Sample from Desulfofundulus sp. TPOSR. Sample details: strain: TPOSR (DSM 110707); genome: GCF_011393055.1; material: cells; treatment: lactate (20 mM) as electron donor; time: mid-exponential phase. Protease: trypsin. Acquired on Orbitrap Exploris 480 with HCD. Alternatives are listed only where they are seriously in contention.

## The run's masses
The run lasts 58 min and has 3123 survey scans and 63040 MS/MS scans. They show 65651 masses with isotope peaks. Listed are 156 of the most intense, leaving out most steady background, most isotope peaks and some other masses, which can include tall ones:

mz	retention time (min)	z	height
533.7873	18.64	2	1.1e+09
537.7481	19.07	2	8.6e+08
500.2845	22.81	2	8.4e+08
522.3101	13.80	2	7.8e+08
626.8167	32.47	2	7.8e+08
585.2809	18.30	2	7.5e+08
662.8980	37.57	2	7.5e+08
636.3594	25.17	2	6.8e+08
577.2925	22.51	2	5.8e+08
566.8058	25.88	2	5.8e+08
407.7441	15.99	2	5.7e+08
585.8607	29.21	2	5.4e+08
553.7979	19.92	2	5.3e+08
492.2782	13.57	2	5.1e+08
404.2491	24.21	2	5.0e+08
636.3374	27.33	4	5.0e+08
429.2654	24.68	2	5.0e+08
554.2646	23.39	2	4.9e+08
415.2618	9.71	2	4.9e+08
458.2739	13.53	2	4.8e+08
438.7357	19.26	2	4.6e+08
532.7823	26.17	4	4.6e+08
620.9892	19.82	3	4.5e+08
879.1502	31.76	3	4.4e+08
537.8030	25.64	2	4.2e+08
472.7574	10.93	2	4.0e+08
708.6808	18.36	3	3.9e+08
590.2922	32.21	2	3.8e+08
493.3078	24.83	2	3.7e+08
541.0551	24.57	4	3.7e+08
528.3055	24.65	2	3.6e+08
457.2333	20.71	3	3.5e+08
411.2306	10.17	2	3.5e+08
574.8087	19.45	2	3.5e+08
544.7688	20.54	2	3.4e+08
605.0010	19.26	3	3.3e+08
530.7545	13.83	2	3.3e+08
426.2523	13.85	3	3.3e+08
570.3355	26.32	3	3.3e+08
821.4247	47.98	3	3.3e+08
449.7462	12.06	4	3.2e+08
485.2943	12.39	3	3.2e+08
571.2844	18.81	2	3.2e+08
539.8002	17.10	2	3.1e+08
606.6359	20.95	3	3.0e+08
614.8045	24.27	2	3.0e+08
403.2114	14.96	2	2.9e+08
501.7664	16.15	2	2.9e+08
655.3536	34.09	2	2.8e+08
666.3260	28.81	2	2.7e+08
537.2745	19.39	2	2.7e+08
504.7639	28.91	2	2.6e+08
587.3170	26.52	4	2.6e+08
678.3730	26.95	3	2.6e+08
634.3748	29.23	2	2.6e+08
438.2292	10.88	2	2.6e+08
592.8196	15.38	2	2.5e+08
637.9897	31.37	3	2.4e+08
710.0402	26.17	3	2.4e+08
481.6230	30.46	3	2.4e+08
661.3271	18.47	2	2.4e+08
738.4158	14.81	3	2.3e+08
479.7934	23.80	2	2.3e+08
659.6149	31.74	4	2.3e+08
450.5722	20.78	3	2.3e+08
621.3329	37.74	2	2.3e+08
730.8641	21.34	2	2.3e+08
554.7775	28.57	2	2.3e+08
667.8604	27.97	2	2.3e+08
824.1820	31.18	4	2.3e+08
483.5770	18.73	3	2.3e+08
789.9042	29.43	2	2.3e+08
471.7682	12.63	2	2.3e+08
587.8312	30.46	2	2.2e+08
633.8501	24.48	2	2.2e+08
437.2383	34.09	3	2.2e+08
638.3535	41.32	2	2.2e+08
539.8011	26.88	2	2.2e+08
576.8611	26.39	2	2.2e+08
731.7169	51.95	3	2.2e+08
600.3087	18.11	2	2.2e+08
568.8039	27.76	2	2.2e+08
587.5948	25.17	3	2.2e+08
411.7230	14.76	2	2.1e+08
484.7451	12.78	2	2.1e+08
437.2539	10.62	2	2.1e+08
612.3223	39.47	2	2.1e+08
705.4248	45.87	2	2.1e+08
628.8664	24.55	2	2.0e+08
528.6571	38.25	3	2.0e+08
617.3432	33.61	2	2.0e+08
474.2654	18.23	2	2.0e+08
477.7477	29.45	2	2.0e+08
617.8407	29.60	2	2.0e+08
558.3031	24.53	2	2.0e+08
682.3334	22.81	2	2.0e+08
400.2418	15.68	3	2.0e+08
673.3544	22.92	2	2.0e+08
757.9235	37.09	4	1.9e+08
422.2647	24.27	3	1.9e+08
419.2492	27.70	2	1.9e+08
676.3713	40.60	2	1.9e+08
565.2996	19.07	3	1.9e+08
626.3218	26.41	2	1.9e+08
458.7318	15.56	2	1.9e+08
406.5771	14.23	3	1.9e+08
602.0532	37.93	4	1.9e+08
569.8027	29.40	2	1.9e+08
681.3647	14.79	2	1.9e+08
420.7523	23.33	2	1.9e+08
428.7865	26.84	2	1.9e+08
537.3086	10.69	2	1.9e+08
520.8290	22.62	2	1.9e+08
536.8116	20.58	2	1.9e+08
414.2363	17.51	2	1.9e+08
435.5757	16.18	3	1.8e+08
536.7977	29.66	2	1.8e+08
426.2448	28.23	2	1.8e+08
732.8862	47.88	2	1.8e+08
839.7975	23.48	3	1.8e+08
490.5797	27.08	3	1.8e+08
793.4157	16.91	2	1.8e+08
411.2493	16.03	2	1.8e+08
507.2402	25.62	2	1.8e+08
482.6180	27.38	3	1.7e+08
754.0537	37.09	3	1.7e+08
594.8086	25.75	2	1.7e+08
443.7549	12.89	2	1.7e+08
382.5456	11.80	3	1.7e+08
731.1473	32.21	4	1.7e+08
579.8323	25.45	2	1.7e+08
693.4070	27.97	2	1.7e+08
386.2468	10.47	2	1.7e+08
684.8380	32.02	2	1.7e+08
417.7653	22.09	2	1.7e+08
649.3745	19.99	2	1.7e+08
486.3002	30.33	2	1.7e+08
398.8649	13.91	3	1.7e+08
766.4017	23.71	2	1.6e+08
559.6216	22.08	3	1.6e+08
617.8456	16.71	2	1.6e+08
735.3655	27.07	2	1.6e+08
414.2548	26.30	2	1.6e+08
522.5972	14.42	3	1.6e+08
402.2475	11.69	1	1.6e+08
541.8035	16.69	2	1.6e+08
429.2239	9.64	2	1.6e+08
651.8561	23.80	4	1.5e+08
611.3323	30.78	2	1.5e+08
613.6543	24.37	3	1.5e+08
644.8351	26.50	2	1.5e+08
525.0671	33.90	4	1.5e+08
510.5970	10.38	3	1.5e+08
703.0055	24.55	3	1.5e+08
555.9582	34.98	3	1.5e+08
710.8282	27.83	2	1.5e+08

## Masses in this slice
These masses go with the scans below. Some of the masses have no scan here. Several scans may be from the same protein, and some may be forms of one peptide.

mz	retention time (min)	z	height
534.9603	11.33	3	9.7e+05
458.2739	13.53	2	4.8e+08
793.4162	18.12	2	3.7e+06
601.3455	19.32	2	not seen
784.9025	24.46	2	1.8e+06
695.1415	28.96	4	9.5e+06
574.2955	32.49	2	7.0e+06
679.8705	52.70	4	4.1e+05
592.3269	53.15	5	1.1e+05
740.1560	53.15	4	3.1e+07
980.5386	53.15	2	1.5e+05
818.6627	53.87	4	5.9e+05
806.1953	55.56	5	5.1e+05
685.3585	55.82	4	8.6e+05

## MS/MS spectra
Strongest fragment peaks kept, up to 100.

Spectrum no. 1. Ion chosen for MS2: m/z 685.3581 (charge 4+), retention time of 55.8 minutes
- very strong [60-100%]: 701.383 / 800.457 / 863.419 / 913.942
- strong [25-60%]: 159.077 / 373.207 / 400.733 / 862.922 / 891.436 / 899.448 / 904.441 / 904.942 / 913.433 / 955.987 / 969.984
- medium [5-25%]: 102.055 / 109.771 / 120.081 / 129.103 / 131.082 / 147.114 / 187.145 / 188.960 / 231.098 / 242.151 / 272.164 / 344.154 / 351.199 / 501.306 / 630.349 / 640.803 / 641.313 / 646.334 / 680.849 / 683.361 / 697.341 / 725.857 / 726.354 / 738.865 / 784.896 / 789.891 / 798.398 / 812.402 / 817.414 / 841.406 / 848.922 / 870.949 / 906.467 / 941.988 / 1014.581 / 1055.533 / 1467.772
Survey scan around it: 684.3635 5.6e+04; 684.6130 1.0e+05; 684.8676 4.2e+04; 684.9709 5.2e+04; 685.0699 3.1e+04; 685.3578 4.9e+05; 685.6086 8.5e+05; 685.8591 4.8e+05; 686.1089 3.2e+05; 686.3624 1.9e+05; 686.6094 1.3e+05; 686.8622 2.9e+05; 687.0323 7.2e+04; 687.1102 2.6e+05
Best match: SALQNAASIAAMILTTETLVAEKPEK + a calcium ion in place of two protons (+37.947 Da) (site open), 0.40
Protein: Chaperonin GroEL (groEL, A0A1M6E6S5, Desulfofundulus thermosubterraneus), if the peptide is right
Peak assignments:
102.055  E immonium
129.103  y1-H2O
131.082  a2
147.114  y1
159.077  b2
242.151  y4-H2O++
272.164  b3
351.199  y6++
373.207  y3
400.733  y7++
501.306  y4
630.349  y5
680.849  p-H2O++++
701.383  y6
726.354  b8-NH3
800.457  y7
870.949  y15++
906.467  y16++
941.988  y17++
1014.581  y9

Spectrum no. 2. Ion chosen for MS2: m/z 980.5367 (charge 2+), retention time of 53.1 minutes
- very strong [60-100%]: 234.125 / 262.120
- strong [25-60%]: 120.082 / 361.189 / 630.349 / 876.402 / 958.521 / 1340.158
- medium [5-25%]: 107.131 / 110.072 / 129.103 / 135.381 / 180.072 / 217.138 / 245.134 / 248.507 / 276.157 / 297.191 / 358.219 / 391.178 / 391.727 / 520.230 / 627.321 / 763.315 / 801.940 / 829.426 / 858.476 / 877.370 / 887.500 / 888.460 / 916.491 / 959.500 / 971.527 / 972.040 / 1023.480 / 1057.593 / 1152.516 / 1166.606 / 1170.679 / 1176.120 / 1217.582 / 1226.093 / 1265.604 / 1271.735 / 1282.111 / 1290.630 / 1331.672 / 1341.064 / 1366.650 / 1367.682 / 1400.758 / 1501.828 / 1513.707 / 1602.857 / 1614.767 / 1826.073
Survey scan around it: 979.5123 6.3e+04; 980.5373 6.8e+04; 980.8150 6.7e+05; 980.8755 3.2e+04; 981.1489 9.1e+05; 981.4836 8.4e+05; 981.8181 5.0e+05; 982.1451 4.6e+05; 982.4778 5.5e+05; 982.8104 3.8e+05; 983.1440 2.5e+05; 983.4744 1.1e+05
Best match: MILTTETLVAEKPEKEK, 0.90
Protein: Chaperonin GroEL (groEL, A0A1M6E6S5, Desulfofundulus thermosubterraneus)
Peak assignments:
129.103  y1-H2O
217.138  a2
245.134  b2
276.157  y2
358.219  b3
630.349  y5
801.940  y14++
858.476  y15++
887.500  y7
958.521  y8
971.527  p-H2O++
972.040  p-NH3++
1057.593  y9
1170.679  y10
1271.735  y11
1400.758  y12
1501.828  y13
1602.857  y14

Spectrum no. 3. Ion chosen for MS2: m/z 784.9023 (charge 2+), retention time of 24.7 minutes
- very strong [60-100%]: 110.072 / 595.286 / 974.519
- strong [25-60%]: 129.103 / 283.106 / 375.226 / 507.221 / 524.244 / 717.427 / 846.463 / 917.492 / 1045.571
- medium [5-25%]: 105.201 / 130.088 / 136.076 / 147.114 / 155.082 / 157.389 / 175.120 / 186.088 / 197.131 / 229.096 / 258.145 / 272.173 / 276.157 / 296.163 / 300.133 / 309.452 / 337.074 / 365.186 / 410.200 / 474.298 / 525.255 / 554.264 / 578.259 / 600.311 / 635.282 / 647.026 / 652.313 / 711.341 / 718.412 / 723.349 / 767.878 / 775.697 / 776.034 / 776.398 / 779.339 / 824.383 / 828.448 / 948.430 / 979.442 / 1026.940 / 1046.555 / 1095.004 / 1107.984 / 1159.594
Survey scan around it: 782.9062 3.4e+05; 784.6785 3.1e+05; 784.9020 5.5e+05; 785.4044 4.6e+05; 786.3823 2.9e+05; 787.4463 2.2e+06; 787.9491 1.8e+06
Best match: [Gln->pyro-Glu]-QIANNAGAEGSVVVEK, 0.99
Protein: Chaperonin GroEL (groEL, A0A1M6E6S5, Desulfofundulus thermosubterraneus)
Peak assignments:
129.103  y1-H2O
130.088  y1-NH3
147.114  y1
186.088  internal-AN
197.131  a2
229.096  internal-NN
258.145  y2-H2O
276.157  y2
296.163  b3
300.133  internal-ANN
375.226  y3
410.200  b4
474.298  y4
507.221  b5-NH3
524.244  b5
578.259  b6-NH3
595.286  b6
635.282  b7-NH3
652.313  b7
717.427  y7
723.349  b8
776.398  p-NH3++
828.448  y8-H2O
846.463  y8
917.492  y9
974.519  y10
1045.571  y11
1159.594  y12

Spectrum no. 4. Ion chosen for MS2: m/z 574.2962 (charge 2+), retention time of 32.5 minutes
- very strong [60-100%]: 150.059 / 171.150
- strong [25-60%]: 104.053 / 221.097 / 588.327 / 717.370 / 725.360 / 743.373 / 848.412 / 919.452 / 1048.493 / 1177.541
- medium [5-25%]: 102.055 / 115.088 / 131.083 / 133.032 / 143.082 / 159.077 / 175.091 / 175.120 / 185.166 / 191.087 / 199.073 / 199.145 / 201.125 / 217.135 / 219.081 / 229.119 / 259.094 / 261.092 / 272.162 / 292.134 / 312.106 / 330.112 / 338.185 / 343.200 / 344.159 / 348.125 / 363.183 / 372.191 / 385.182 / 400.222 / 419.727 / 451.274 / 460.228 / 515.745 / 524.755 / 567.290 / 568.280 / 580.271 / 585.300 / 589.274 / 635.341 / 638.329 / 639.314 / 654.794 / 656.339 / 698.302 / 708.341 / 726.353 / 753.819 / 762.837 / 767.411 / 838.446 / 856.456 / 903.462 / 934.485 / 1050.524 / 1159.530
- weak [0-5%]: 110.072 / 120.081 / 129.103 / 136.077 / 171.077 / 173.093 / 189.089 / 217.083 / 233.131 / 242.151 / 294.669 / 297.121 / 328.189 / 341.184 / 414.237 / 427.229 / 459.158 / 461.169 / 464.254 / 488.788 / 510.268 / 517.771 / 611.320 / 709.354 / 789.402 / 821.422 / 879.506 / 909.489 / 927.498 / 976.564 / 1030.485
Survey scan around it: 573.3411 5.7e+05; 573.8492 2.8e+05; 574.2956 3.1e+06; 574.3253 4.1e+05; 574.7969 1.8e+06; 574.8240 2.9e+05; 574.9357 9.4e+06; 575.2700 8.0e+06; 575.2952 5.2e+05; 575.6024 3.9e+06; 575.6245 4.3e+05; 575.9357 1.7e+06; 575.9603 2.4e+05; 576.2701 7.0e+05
Best match: SALQNAASIAAM, 0.99
Protein: Chaperonin GroEL (groEL, A0A1M6E6S5, Desulfofundulus thermosubterraneus)
Peak assignments:
104.053  M immonium
131.083  a2
150.059  y1
159.077  b2
221.097  y2
272.162  b3
292.134  y3
343.200  internal-AASI
344.159  internal-NAAS
385.182  internal-QNAA
400.222  b4
427.229  internal-ALQN
567.290  b6-H2O
568.280  b6-NH3
585.300  b6
638.329  b7-H2O
639.314  b7-NH3
656.339  b7
725.360  b8-H2O
726.353  b8-NH3
743.373  b8
838.446  b9-H2O
856.456  b9
909.489  b10-H2O
927.498  b10

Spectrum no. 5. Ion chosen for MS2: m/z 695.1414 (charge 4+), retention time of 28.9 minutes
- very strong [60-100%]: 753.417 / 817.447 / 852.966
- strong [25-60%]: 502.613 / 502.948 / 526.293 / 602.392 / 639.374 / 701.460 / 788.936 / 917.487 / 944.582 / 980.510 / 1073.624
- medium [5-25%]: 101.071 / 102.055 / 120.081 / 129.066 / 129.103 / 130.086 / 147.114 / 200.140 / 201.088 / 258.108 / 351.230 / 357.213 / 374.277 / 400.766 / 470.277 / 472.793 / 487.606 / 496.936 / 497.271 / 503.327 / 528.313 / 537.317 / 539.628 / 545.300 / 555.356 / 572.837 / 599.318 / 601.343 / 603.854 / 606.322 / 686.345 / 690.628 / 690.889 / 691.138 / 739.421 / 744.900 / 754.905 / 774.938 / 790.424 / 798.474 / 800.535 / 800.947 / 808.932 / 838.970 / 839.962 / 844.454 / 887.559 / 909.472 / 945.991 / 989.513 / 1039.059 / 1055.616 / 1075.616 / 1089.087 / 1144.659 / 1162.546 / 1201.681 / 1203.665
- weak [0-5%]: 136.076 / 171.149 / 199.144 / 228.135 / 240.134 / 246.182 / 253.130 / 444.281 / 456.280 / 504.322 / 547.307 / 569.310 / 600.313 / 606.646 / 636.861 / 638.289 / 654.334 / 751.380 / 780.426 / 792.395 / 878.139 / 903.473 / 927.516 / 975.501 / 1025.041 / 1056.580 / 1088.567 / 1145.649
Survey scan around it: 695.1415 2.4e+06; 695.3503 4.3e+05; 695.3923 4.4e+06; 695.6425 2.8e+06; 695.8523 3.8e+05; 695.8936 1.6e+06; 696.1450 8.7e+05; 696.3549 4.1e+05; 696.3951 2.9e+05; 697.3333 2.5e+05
Best match: RALEEPLRQIANNAGAEGSVVVEKVK, 0.99
Protein: Chaperonin GroEL (groEL, A0A1M6E6S5, Desulfofundulus thermosubterraneus)
Peak assignments:
101.071  Q immonium
102.055  E immonium
129.066  internal-AG
129.103  y1-H2O
130.086  y1-NH3
147.114  y1
171.149  internal-VV-CO
199.144  internal-VV
201.088  internal-AE
246.182  y2
258.108  internal-GAE
351.230  y6++
357.213  internal-VEK
374.277  y3
400.766  y7++
444.281  y8++
470.277  b4
472.793  y9++
502.613  b13+++
502.948  b13+++ isotope
503.327  y4
526.293  b14+++
528.313  y10-H2O++
537.317  y10++
545.300  b15+++
547.307  b9++
572.837  y11++
599.318  b5
601.343  y12++
602.392  y5
603.854  b10++
636.861  y13++
639.374  b11++
690.628  p-H2O++++
690.889  p-NH3++++
691.138  p-NH3++++ isotope
701.460  y6
744.900  b13-NH3++
753.417  b13++
780.426  b14-NH3++
788.936  b14++
800.535  y7
808.932  b15-NH3++
817.447  b15++
844.454  b16-NH3++
852.966  b16++
887.559  y8
917.487  b17++
944.582  y9
945.991  b18++
980.510  b19-H2O++
989.513  b19++
1039.059  b20++
1055.616  y10-H2O
1073.624  y10
1075.616  b9-H2O
1088.567  b21++
1144.659  y11
1145.649  y22-H2O++
1201.681  y12

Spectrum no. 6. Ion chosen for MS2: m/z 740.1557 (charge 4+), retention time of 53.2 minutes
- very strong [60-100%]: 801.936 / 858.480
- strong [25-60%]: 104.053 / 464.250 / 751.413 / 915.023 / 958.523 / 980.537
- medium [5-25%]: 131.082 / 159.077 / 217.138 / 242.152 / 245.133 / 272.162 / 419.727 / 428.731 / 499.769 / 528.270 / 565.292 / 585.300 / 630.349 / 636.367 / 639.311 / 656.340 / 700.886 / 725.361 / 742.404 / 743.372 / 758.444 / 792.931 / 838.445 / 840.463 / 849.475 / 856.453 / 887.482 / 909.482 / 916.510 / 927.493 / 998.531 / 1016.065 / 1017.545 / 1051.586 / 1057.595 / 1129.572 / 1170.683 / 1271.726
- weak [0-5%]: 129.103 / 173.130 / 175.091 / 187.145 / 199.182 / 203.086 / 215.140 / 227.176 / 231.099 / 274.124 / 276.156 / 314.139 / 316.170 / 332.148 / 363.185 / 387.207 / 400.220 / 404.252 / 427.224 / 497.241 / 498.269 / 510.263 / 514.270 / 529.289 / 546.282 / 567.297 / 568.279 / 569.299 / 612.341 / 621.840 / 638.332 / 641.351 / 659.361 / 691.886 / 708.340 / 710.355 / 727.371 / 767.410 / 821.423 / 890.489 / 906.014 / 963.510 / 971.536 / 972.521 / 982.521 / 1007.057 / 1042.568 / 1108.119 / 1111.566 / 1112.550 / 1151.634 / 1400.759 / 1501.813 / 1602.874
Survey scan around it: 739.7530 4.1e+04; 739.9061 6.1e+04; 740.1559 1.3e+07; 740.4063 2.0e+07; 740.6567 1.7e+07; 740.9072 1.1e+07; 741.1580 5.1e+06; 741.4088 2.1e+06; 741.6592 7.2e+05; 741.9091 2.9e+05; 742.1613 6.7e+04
Relative to scan 2, this peptide measures about 997.53 Da heavier. The two peak together, so the shorter may have broken off the longer in the ion source. The peaks in common include that scan's y9, y10, y11, y12, y13, y14, y14++ and y15++.
Best match: SALQNAASIAAMILTTETLVAEKPEKEK, 0.99
Protein: Chaperonin GroEL (groEL, A0A1M6E6S5, Desulfofundulus thermosubterraneus)
Peak assignments:
104.053  M immonium
129.103  y1-H2O
131.082  a2
159.077  b2
175.091  internal-AM-CO
187.145  internal-LT-CO
199.182  internal-IL-CO
203.086  internal-AM
215.140  internal-LT
217.138  internal-MI-CO
227.176  internal-IL
231.099  internal-TE
242.152  internal-LQ
245.133  internal-MI
272.162  b3
274.124  internal-AAM
276.156  y2
316.170  internal-AMI
332.148  internal-TTE
387.207  internal-IAAM
400.220  b4
404.252  y3
497.241  b5-NH3
514.270  b5
567.297  b6-H2O
568.279  b6-NH3
585.300  b6
612.341  y5-H2O
630.349  y5
636.367  y11++
638.332  b7-H2O
639.311  b7-NH3
656.340  b7
691.886  y12-H2O++
700.886  y12++
725.361  b8-H2O
742.404  y13-H2O++
743.372  b8
751.413  y13++
758.444  y6
792.931  y14-H2O++
801.936  y14++
838.445  b9-H2O
849.475  y15-H2O++
856.453  b9
858.480  y15++
887.482  y7
906.014  y16-H2O++
909.482  b10-H2O
915.023  y16++
927.493  b10
958.523  y8
971.536  y17-H2O++
980.537  y17++
998.531  b11
1007.057  y18-H2O++
1016.065  y18++
1042.568  y19-H2O++
1051.586  y19++
1057.595  y9
1108.119  y20++
1111.566  b12-H2O
1112.550  b12-NH3
1129.572  b12
1151.634  y21++
1170.683  y10
1271.726  y11
1400.759  y12
1501.813  y13
1602.874  y14

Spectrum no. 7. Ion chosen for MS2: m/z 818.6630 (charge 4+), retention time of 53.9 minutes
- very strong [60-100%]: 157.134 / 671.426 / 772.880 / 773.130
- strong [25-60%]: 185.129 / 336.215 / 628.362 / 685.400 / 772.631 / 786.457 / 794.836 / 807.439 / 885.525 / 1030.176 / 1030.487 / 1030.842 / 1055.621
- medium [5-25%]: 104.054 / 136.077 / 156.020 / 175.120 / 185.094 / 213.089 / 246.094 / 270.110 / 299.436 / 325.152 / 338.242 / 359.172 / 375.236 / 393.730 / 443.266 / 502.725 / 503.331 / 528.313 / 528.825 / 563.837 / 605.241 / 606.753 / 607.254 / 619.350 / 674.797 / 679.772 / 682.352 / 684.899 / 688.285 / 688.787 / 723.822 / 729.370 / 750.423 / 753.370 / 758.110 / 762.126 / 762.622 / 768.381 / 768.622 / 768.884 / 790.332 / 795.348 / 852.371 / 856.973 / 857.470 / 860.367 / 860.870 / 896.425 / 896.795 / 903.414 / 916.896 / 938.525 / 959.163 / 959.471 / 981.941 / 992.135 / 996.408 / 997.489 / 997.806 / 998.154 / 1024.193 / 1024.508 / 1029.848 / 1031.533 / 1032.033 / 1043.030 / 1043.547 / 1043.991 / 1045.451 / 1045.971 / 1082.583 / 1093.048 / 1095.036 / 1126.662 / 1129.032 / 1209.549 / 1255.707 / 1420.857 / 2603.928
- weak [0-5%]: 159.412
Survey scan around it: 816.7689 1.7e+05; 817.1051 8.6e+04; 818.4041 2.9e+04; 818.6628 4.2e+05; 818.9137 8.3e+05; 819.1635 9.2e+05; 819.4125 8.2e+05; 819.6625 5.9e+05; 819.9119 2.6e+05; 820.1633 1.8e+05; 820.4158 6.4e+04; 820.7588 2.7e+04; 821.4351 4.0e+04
Best match: ALPDGMGFNALTGEYVNMIEAGIVDPAKVTR, carrying a sodium ion in place of a proton (+21.982 Da) at an undetermined site, 0.90
Protein: Chaperonin GroEL (groEL, A0A1M6E6S5, Desulfofundulus thermosubterraneus)
Peak assignments:
104.054  M immonium
136.077  Y immonium
157.134  a2
175.120  y1
185.094  internal-DP-CO
185.129  b2
213.089  internal-DP
246.094  internal-NM
336.215  y6++
375.236  y3
393.730  y7++
443.266  y8++
503.331  y4
528.313  y10++
563.837  y11++
607.254  b6
619.350  y12-H2O++
628.362  y12++
671.426  y6
684.899  y13++
685.400  y13++ isotope
750.423  y14++
772.631  y29++++
786.457  y7
807.439  y15++
856.973  y16++
857.470  y16++ isotope
885.525  y8
996.408  b10
997.489  y28+++
1029.848  y29+++
1030.176  y29+++ isotope
1031.533  y19++
1032.033  y19++ isotope
1055.621  y10
1126.662  y11
1255.707  y12

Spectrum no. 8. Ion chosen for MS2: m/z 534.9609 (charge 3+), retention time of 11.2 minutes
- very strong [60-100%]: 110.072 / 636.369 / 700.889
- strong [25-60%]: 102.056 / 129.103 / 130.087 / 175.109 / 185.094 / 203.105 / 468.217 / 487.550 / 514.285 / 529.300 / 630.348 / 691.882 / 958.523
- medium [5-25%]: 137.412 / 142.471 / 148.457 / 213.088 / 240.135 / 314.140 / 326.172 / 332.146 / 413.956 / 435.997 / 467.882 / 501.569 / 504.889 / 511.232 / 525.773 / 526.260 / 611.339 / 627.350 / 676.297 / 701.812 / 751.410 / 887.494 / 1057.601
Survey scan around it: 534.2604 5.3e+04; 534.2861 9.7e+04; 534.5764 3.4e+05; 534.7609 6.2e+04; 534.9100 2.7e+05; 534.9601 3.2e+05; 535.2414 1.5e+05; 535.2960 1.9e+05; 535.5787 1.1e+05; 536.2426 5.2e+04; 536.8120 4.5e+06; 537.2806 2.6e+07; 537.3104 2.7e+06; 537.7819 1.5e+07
Compared with scan 2, the neutral mass is about 357.20 Da lighter. Recurring here: that scan's y5, y7, y8 and y9.
Best match: TTETLVAEKPEKEK, 0.99
Protein: Chaperonin GroEL (groEL, A0A1M6E6S5, Desulfofundulus thermosubterraneus)
Peak assignments:
102.056  E immonium
129.103  y1-H2O
130.087  y1-NH3
175.109  a2
185.094  b2-H2O
203.105  b2
314.140  b3-H2O
332.146  b3
529.300  y9++
630.348  y5
636.369  y11++
691.882  y12-H2O++
700.889  y12++
751.410  y13++
887.494  y7
958.523  y8
1057.601  y9

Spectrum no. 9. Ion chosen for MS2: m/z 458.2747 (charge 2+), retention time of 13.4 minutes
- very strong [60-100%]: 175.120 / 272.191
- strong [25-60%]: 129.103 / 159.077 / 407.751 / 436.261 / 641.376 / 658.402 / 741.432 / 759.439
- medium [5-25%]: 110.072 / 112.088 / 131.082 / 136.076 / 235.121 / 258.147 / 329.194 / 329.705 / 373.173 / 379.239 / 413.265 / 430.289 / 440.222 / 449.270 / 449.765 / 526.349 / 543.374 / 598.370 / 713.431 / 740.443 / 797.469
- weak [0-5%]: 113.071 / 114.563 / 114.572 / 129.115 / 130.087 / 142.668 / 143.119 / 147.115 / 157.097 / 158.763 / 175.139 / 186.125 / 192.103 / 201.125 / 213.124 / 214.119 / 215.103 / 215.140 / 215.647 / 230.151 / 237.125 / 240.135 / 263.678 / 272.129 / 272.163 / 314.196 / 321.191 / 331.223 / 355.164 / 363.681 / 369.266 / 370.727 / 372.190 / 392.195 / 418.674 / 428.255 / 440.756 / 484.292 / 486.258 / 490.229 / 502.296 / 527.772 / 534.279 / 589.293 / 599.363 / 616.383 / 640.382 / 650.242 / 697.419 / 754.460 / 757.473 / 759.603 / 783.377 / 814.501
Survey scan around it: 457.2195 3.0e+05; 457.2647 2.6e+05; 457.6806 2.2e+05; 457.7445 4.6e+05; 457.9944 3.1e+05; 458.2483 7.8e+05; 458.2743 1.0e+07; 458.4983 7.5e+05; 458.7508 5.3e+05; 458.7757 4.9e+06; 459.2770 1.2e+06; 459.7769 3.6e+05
Best match: TGVDIVRR, 0.99
Protein: Chaperonin GroEL (groEL, A0A1M6E6S5, Desulfofundulus thermosubterraneus)
Peak assignments:
112.088  R-NH3 immonium
129.103  internal-GV-CO
129.115  R immonium
131.082  a2
157.097  internal-GV
159.077  b2
175.120  y1
215.103  internal-VD
230.151  a3
240.135  b3-H2O
258.147  b3
263.678  y4-NH3++
272.191  y4++
314.196  y2-NH3
321.191  y5-NH3++
329.705  y5++
331.223  y2
355.164  b4-H2O
370.727  y6-NH3++
373.173  b4
379.239  y6++
407.751  y7++
413.265  y3-NH3
430.289  y3
449.270  p-H2O++
449.765  p-NH3++
484.292  internal-DIVR
486.258  b5
526.349  y4-NH3
543.374  y4
641.376  y5-NH3
658.402  y5
713.431  a7
740.443  y6-NH3
741.432  b7
757.473  y6
797.469  y7-NH3
814.501  y7

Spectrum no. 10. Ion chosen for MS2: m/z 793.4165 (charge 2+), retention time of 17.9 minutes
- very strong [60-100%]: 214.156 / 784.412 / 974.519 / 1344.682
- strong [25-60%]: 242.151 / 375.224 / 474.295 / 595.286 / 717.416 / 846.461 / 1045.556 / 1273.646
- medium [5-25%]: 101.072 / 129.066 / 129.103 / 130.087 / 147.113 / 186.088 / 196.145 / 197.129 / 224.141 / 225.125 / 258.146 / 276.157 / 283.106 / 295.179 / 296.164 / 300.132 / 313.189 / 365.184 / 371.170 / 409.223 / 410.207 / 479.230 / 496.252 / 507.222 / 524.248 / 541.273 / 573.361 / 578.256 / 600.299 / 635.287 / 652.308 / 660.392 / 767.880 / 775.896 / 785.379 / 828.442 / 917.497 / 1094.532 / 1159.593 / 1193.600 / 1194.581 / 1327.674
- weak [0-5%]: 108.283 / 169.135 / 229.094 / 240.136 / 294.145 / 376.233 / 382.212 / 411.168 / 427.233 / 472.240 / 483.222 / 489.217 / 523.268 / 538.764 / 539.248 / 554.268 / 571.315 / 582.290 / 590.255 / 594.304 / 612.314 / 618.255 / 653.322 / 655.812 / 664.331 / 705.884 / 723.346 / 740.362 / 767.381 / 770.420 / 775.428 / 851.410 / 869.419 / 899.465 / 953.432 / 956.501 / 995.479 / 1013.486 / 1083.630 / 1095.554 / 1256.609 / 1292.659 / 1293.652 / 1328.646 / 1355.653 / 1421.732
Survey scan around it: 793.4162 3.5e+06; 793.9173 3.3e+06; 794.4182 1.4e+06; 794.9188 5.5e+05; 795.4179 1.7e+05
Compared with scan 3, the neutral mass is about 17.03 Da heavier. Recurring here: that scan's y3, y4, y7, y8, y9, y10, y11 and y12. Shifted by that mass: that scan's b3 to 313.189, b4 to 427.233, b5 to 541.273, b6 to 612.314, b8 to 740.362.
Best match: QIANNAGAEGSVVVEK, 0.99
Protein: Chaperonin GroEL (groEL, A0A1M6E6S5, Desulfofundulus thermosubterraneus)
Peak assignments:
101.072  a1
129.066  internal-AG
129.103  y1-H2O
130.087  y1-NH3
147.113  y1
186.088  internal-AN
214.156  a2
224.141  b2-H2O
225.125  b2-NH3
229.094  internal-NN
242.151  b2
258.146  y2-H2O
276.157  y2
295.179  b3-H2O
296.164  b3-NH3
300.132  internal-ANN
313.189  b3
371.170  internal-ANNA
375.224  y3
409.223  b4-H2O
410.207  b4-NH3
427.233  b4
474.295  y4
523.268  b5-H2O
524.248  b5-NH3
541.273  b5
573.361  y5
594.304  b6-H2O
595.286  b6-NH3
612.314  b6
652.308  b7-NH3
660.392  y6
664.331  y14-NH3++
717.416  y7
723.346  b8-NH3
740.362  b8
784.412  p-H2O++
828.442  y8-H2O
846.461  y8
851.410  b9-H2O
869.419  b9
917.497  y9
956.501  y10-H2O
974.519  y10
1045.556  y11
1094.532  b12-H2O
1159.593  y12
1193.600  b13-H2O
1194.581  b13-NH3
1256.609  y13-NH3
1273.646  y13
1292.659  b14-H2O
1293.652  b14-NH3
1344.682  y14

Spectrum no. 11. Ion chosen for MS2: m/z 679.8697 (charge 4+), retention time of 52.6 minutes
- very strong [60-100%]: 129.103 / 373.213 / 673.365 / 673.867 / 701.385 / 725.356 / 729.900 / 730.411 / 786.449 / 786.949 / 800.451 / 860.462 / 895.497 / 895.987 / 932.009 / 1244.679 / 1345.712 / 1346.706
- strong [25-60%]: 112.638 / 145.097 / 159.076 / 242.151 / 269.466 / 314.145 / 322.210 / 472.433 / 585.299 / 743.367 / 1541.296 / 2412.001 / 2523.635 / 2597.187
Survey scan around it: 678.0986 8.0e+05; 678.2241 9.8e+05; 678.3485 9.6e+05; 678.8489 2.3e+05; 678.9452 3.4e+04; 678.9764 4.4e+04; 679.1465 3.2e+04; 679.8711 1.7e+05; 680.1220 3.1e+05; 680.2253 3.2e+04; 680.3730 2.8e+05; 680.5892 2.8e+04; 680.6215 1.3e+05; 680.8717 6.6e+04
Compared with scan 6, this peptide measures about 241.14 Da lighter. Shared peaks include that scan's b2, b6 and b8. Moved by the same mass, divided by the ion's charge: that scan's y18++ to 895.497 (y16++ here).
Best match: SALQNAASIAAM[Oxidation]ILTTETLVAEKPEK, 0.90
Protein: Chaperonin GroEL (groEL, A0A1M6E6S5, Desulfofundulus thermosubterraneus)
Peak assignments:
129.103  y1-H2O
159.076  b2
242.151  y4-H2O++
314.145  internal-QNA
373.213  y3
585.299  b6
673.365  y12++
673.867  y12++ isotope
701.385  y6
725.356  b8-H2O
729.900  y13++
743.367  b8
786.449  y14++
786.949  y14++ isotope
800.451  y7
895.497  y16++
1244.679  y11
1345.712  y12
1346.706  y12 isotope

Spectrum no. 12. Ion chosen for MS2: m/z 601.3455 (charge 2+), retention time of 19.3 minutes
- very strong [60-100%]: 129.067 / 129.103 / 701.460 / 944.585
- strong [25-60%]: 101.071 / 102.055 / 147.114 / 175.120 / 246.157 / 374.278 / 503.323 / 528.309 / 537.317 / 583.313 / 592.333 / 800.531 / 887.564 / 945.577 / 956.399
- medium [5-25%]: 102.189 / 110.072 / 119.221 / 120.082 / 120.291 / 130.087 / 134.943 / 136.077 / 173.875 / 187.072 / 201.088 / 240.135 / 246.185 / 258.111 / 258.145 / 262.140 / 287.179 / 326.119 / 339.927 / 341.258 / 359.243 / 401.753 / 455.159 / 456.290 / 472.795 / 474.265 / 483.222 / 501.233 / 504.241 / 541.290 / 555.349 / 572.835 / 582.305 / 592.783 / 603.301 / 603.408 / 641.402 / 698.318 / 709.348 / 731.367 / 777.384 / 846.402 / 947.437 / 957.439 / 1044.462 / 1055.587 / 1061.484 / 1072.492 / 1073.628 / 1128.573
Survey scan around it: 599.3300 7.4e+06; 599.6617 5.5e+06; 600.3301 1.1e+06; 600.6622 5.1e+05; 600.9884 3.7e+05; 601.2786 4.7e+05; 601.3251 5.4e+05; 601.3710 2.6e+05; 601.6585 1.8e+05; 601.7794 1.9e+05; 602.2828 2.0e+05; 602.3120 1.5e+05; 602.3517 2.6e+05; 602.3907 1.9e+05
Against scan 5, this peptide measures about 1575.86 Da lighter. The peaks in common include that scan's y6, y7, y8, y9, y9++, y10, y10++ and y11++.
Best match: GAEGSVVVEKVK, 0.99
Protein: Chaperonin GroEL (groEL, A0A1M6E6S5, Desulfofundulus thermosubterraneus)
Peak assignments:
101.071  a2
102.055  E immonium
129.067  b2
129.103  y1-H2O
130.087  y1-NH3
147.114  y1
187.072  internal-EG
201.088  internal-AE
240.135  internal-EK-H2O
246.185  y2
258.111  b3
258.145  internal-EK
374.278  y3
472.795  y9++
483.222  b6-H2O
501.233  b6
503.323  y4
528.309  y10-H2O++
537.317  y10++
572.835  y11++
701.460  y6
800.531  y7
887.564  y8
944.585  y9
1055.587  b11
1073.628  y10

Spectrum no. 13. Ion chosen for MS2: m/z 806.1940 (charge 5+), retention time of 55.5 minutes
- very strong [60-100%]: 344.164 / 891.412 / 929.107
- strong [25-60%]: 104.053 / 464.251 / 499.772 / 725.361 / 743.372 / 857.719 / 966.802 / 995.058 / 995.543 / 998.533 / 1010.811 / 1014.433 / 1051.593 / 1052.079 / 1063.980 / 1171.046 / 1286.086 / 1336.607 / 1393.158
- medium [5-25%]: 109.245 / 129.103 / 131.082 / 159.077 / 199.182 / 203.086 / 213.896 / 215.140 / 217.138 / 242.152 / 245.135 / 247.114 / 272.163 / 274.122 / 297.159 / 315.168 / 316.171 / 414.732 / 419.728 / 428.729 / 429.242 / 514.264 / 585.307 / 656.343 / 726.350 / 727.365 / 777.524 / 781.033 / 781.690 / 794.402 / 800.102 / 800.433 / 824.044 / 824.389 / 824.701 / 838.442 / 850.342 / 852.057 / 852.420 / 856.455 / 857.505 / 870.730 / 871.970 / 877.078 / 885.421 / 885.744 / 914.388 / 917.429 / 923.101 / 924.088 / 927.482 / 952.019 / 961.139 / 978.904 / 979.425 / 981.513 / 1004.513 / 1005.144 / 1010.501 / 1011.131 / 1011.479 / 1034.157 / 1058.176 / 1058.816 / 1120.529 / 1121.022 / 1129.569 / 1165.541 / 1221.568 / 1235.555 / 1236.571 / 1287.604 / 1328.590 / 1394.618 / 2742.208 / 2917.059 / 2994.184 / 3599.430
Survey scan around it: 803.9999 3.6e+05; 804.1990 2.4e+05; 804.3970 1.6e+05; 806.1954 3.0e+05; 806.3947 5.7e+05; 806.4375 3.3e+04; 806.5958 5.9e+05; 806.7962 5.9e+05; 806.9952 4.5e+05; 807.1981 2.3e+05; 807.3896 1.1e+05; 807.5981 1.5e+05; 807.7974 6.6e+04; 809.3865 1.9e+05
Against scan 6, the neutral mass is about 1069.34 Da heavier. Recurring here: that scan's b5, b6, b7, b8, b9, b10, b11 and b12. Moved by the same mass, divided by the ion's charge: that scan's y11++ to 1171.046 (y22++ here), y12++ to 1235.555 (y23++ here), y13++ to 1286.086 (y24++ here), y14++ to 1336.607 (y25++ here), y15++ to 1393.158 (y26++ here).
Best match: SALQNAASIAAMILTTETLVAEKPEKEKDTGMGGGMPPM + a calcium ion in place of two protons (+37.947 Da) (site open), 0.90
Protein: Chaperonin GroEL (groEL, A0A1M6E6S5, Desulfofundulus thermosubterraneus)
Peak assignments:
104.053  M immonium
131.082  a2
159.077  b2
203.086  internal-AM
215.140  internal-LT
217.138  internal-MI-CO
242.152  internal-LQ
245.135  internal-MI
247.114  y2
272.163  b3
274.122  internal-AAM
316.171  internal-AMI
344.164  y3
514.264  b5
585.307  b6
656.343  b7
725.361  b8-H2O
726.350  b8-NH3
743.372  b8
781.033  y22+++
824.044  y23+++
838.442  b9-H2O
850.342  y16++
856.455  b9
857.719  y24+++
891.412  y25+++
914.388  y17++
927.482  b10
929.107  y26+++
966.802  y27+++
978.904  y18++
981.513  b11-NH3
998.533  b11
1014.433  y19++
1034.157  y29+++
1063.980  y20++
1120.529  y21++
1121.022  y21++ isotope
1129.569  b12
1171.046  y22++
1235.555  y23++
1286.086  y24++
1336.607  y25++
1393.158  y26++

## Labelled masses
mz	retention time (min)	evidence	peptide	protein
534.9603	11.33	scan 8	TTETLVAEKPEKEK	groEL
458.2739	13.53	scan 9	TGVDIVRR	groEL
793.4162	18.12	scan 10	QIANNAGAEGSVVVEK	groEL
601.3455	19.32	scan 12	GAEGSVVVEKVK	groEL
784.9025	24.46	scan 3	[Gln->pyro-Glu]-QIANNAGAEGSVVVEK	groEL
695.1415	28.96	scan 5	RALEEPLRQIANNAGAEGSVVVEKVK	groEL
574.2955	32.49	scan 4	SALQNAASIAAM	groEL
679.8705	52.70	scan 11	SALQNAASIAAM[Oxidation]ILTTETLVAEKPEK	groEL
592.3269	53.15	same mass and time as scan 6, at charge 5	SALQNAASIAAMILTTETLVAEKPEKEK	groEL
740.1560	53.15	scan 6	SALQNAASIAAMILTTETLVAEKPEKEK	groEL
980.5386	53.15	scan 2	MILTTETLVAEKPEKEK	groEL
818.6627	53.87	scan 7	ALPDGMGFNALTGEYVNMIEAGIVDPAKVTR plus a sodium ion in place of a proton (+21.982 Da), site not determined	groEL
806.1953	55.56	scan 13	SALQNAASIAAMILTTETLVAEKPEKEKDTGMGGGMPPM with a calcium ion in place of two protons (+37.947 Da) (unlocalised)	groEL
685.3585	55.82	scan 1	SALQNAASIAAMILTTETLVAEKPEK and a calcium ion in place of two protons (+37.947 Da), position not fixed by the fragments (only a guess)	groEL, if the peptide is right

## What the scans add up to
- Scans 2, 3, 4, 5, 6, 7, 8, 9, 10, 11, 12 and 13: 11 peptides of Chaperonin GroEL (groEL, A0A1M6E6S5, Desulfofundulus thermosubterraneus). These scans cover residues 437-539 of its 539 residues. Scan 1 may belong here too.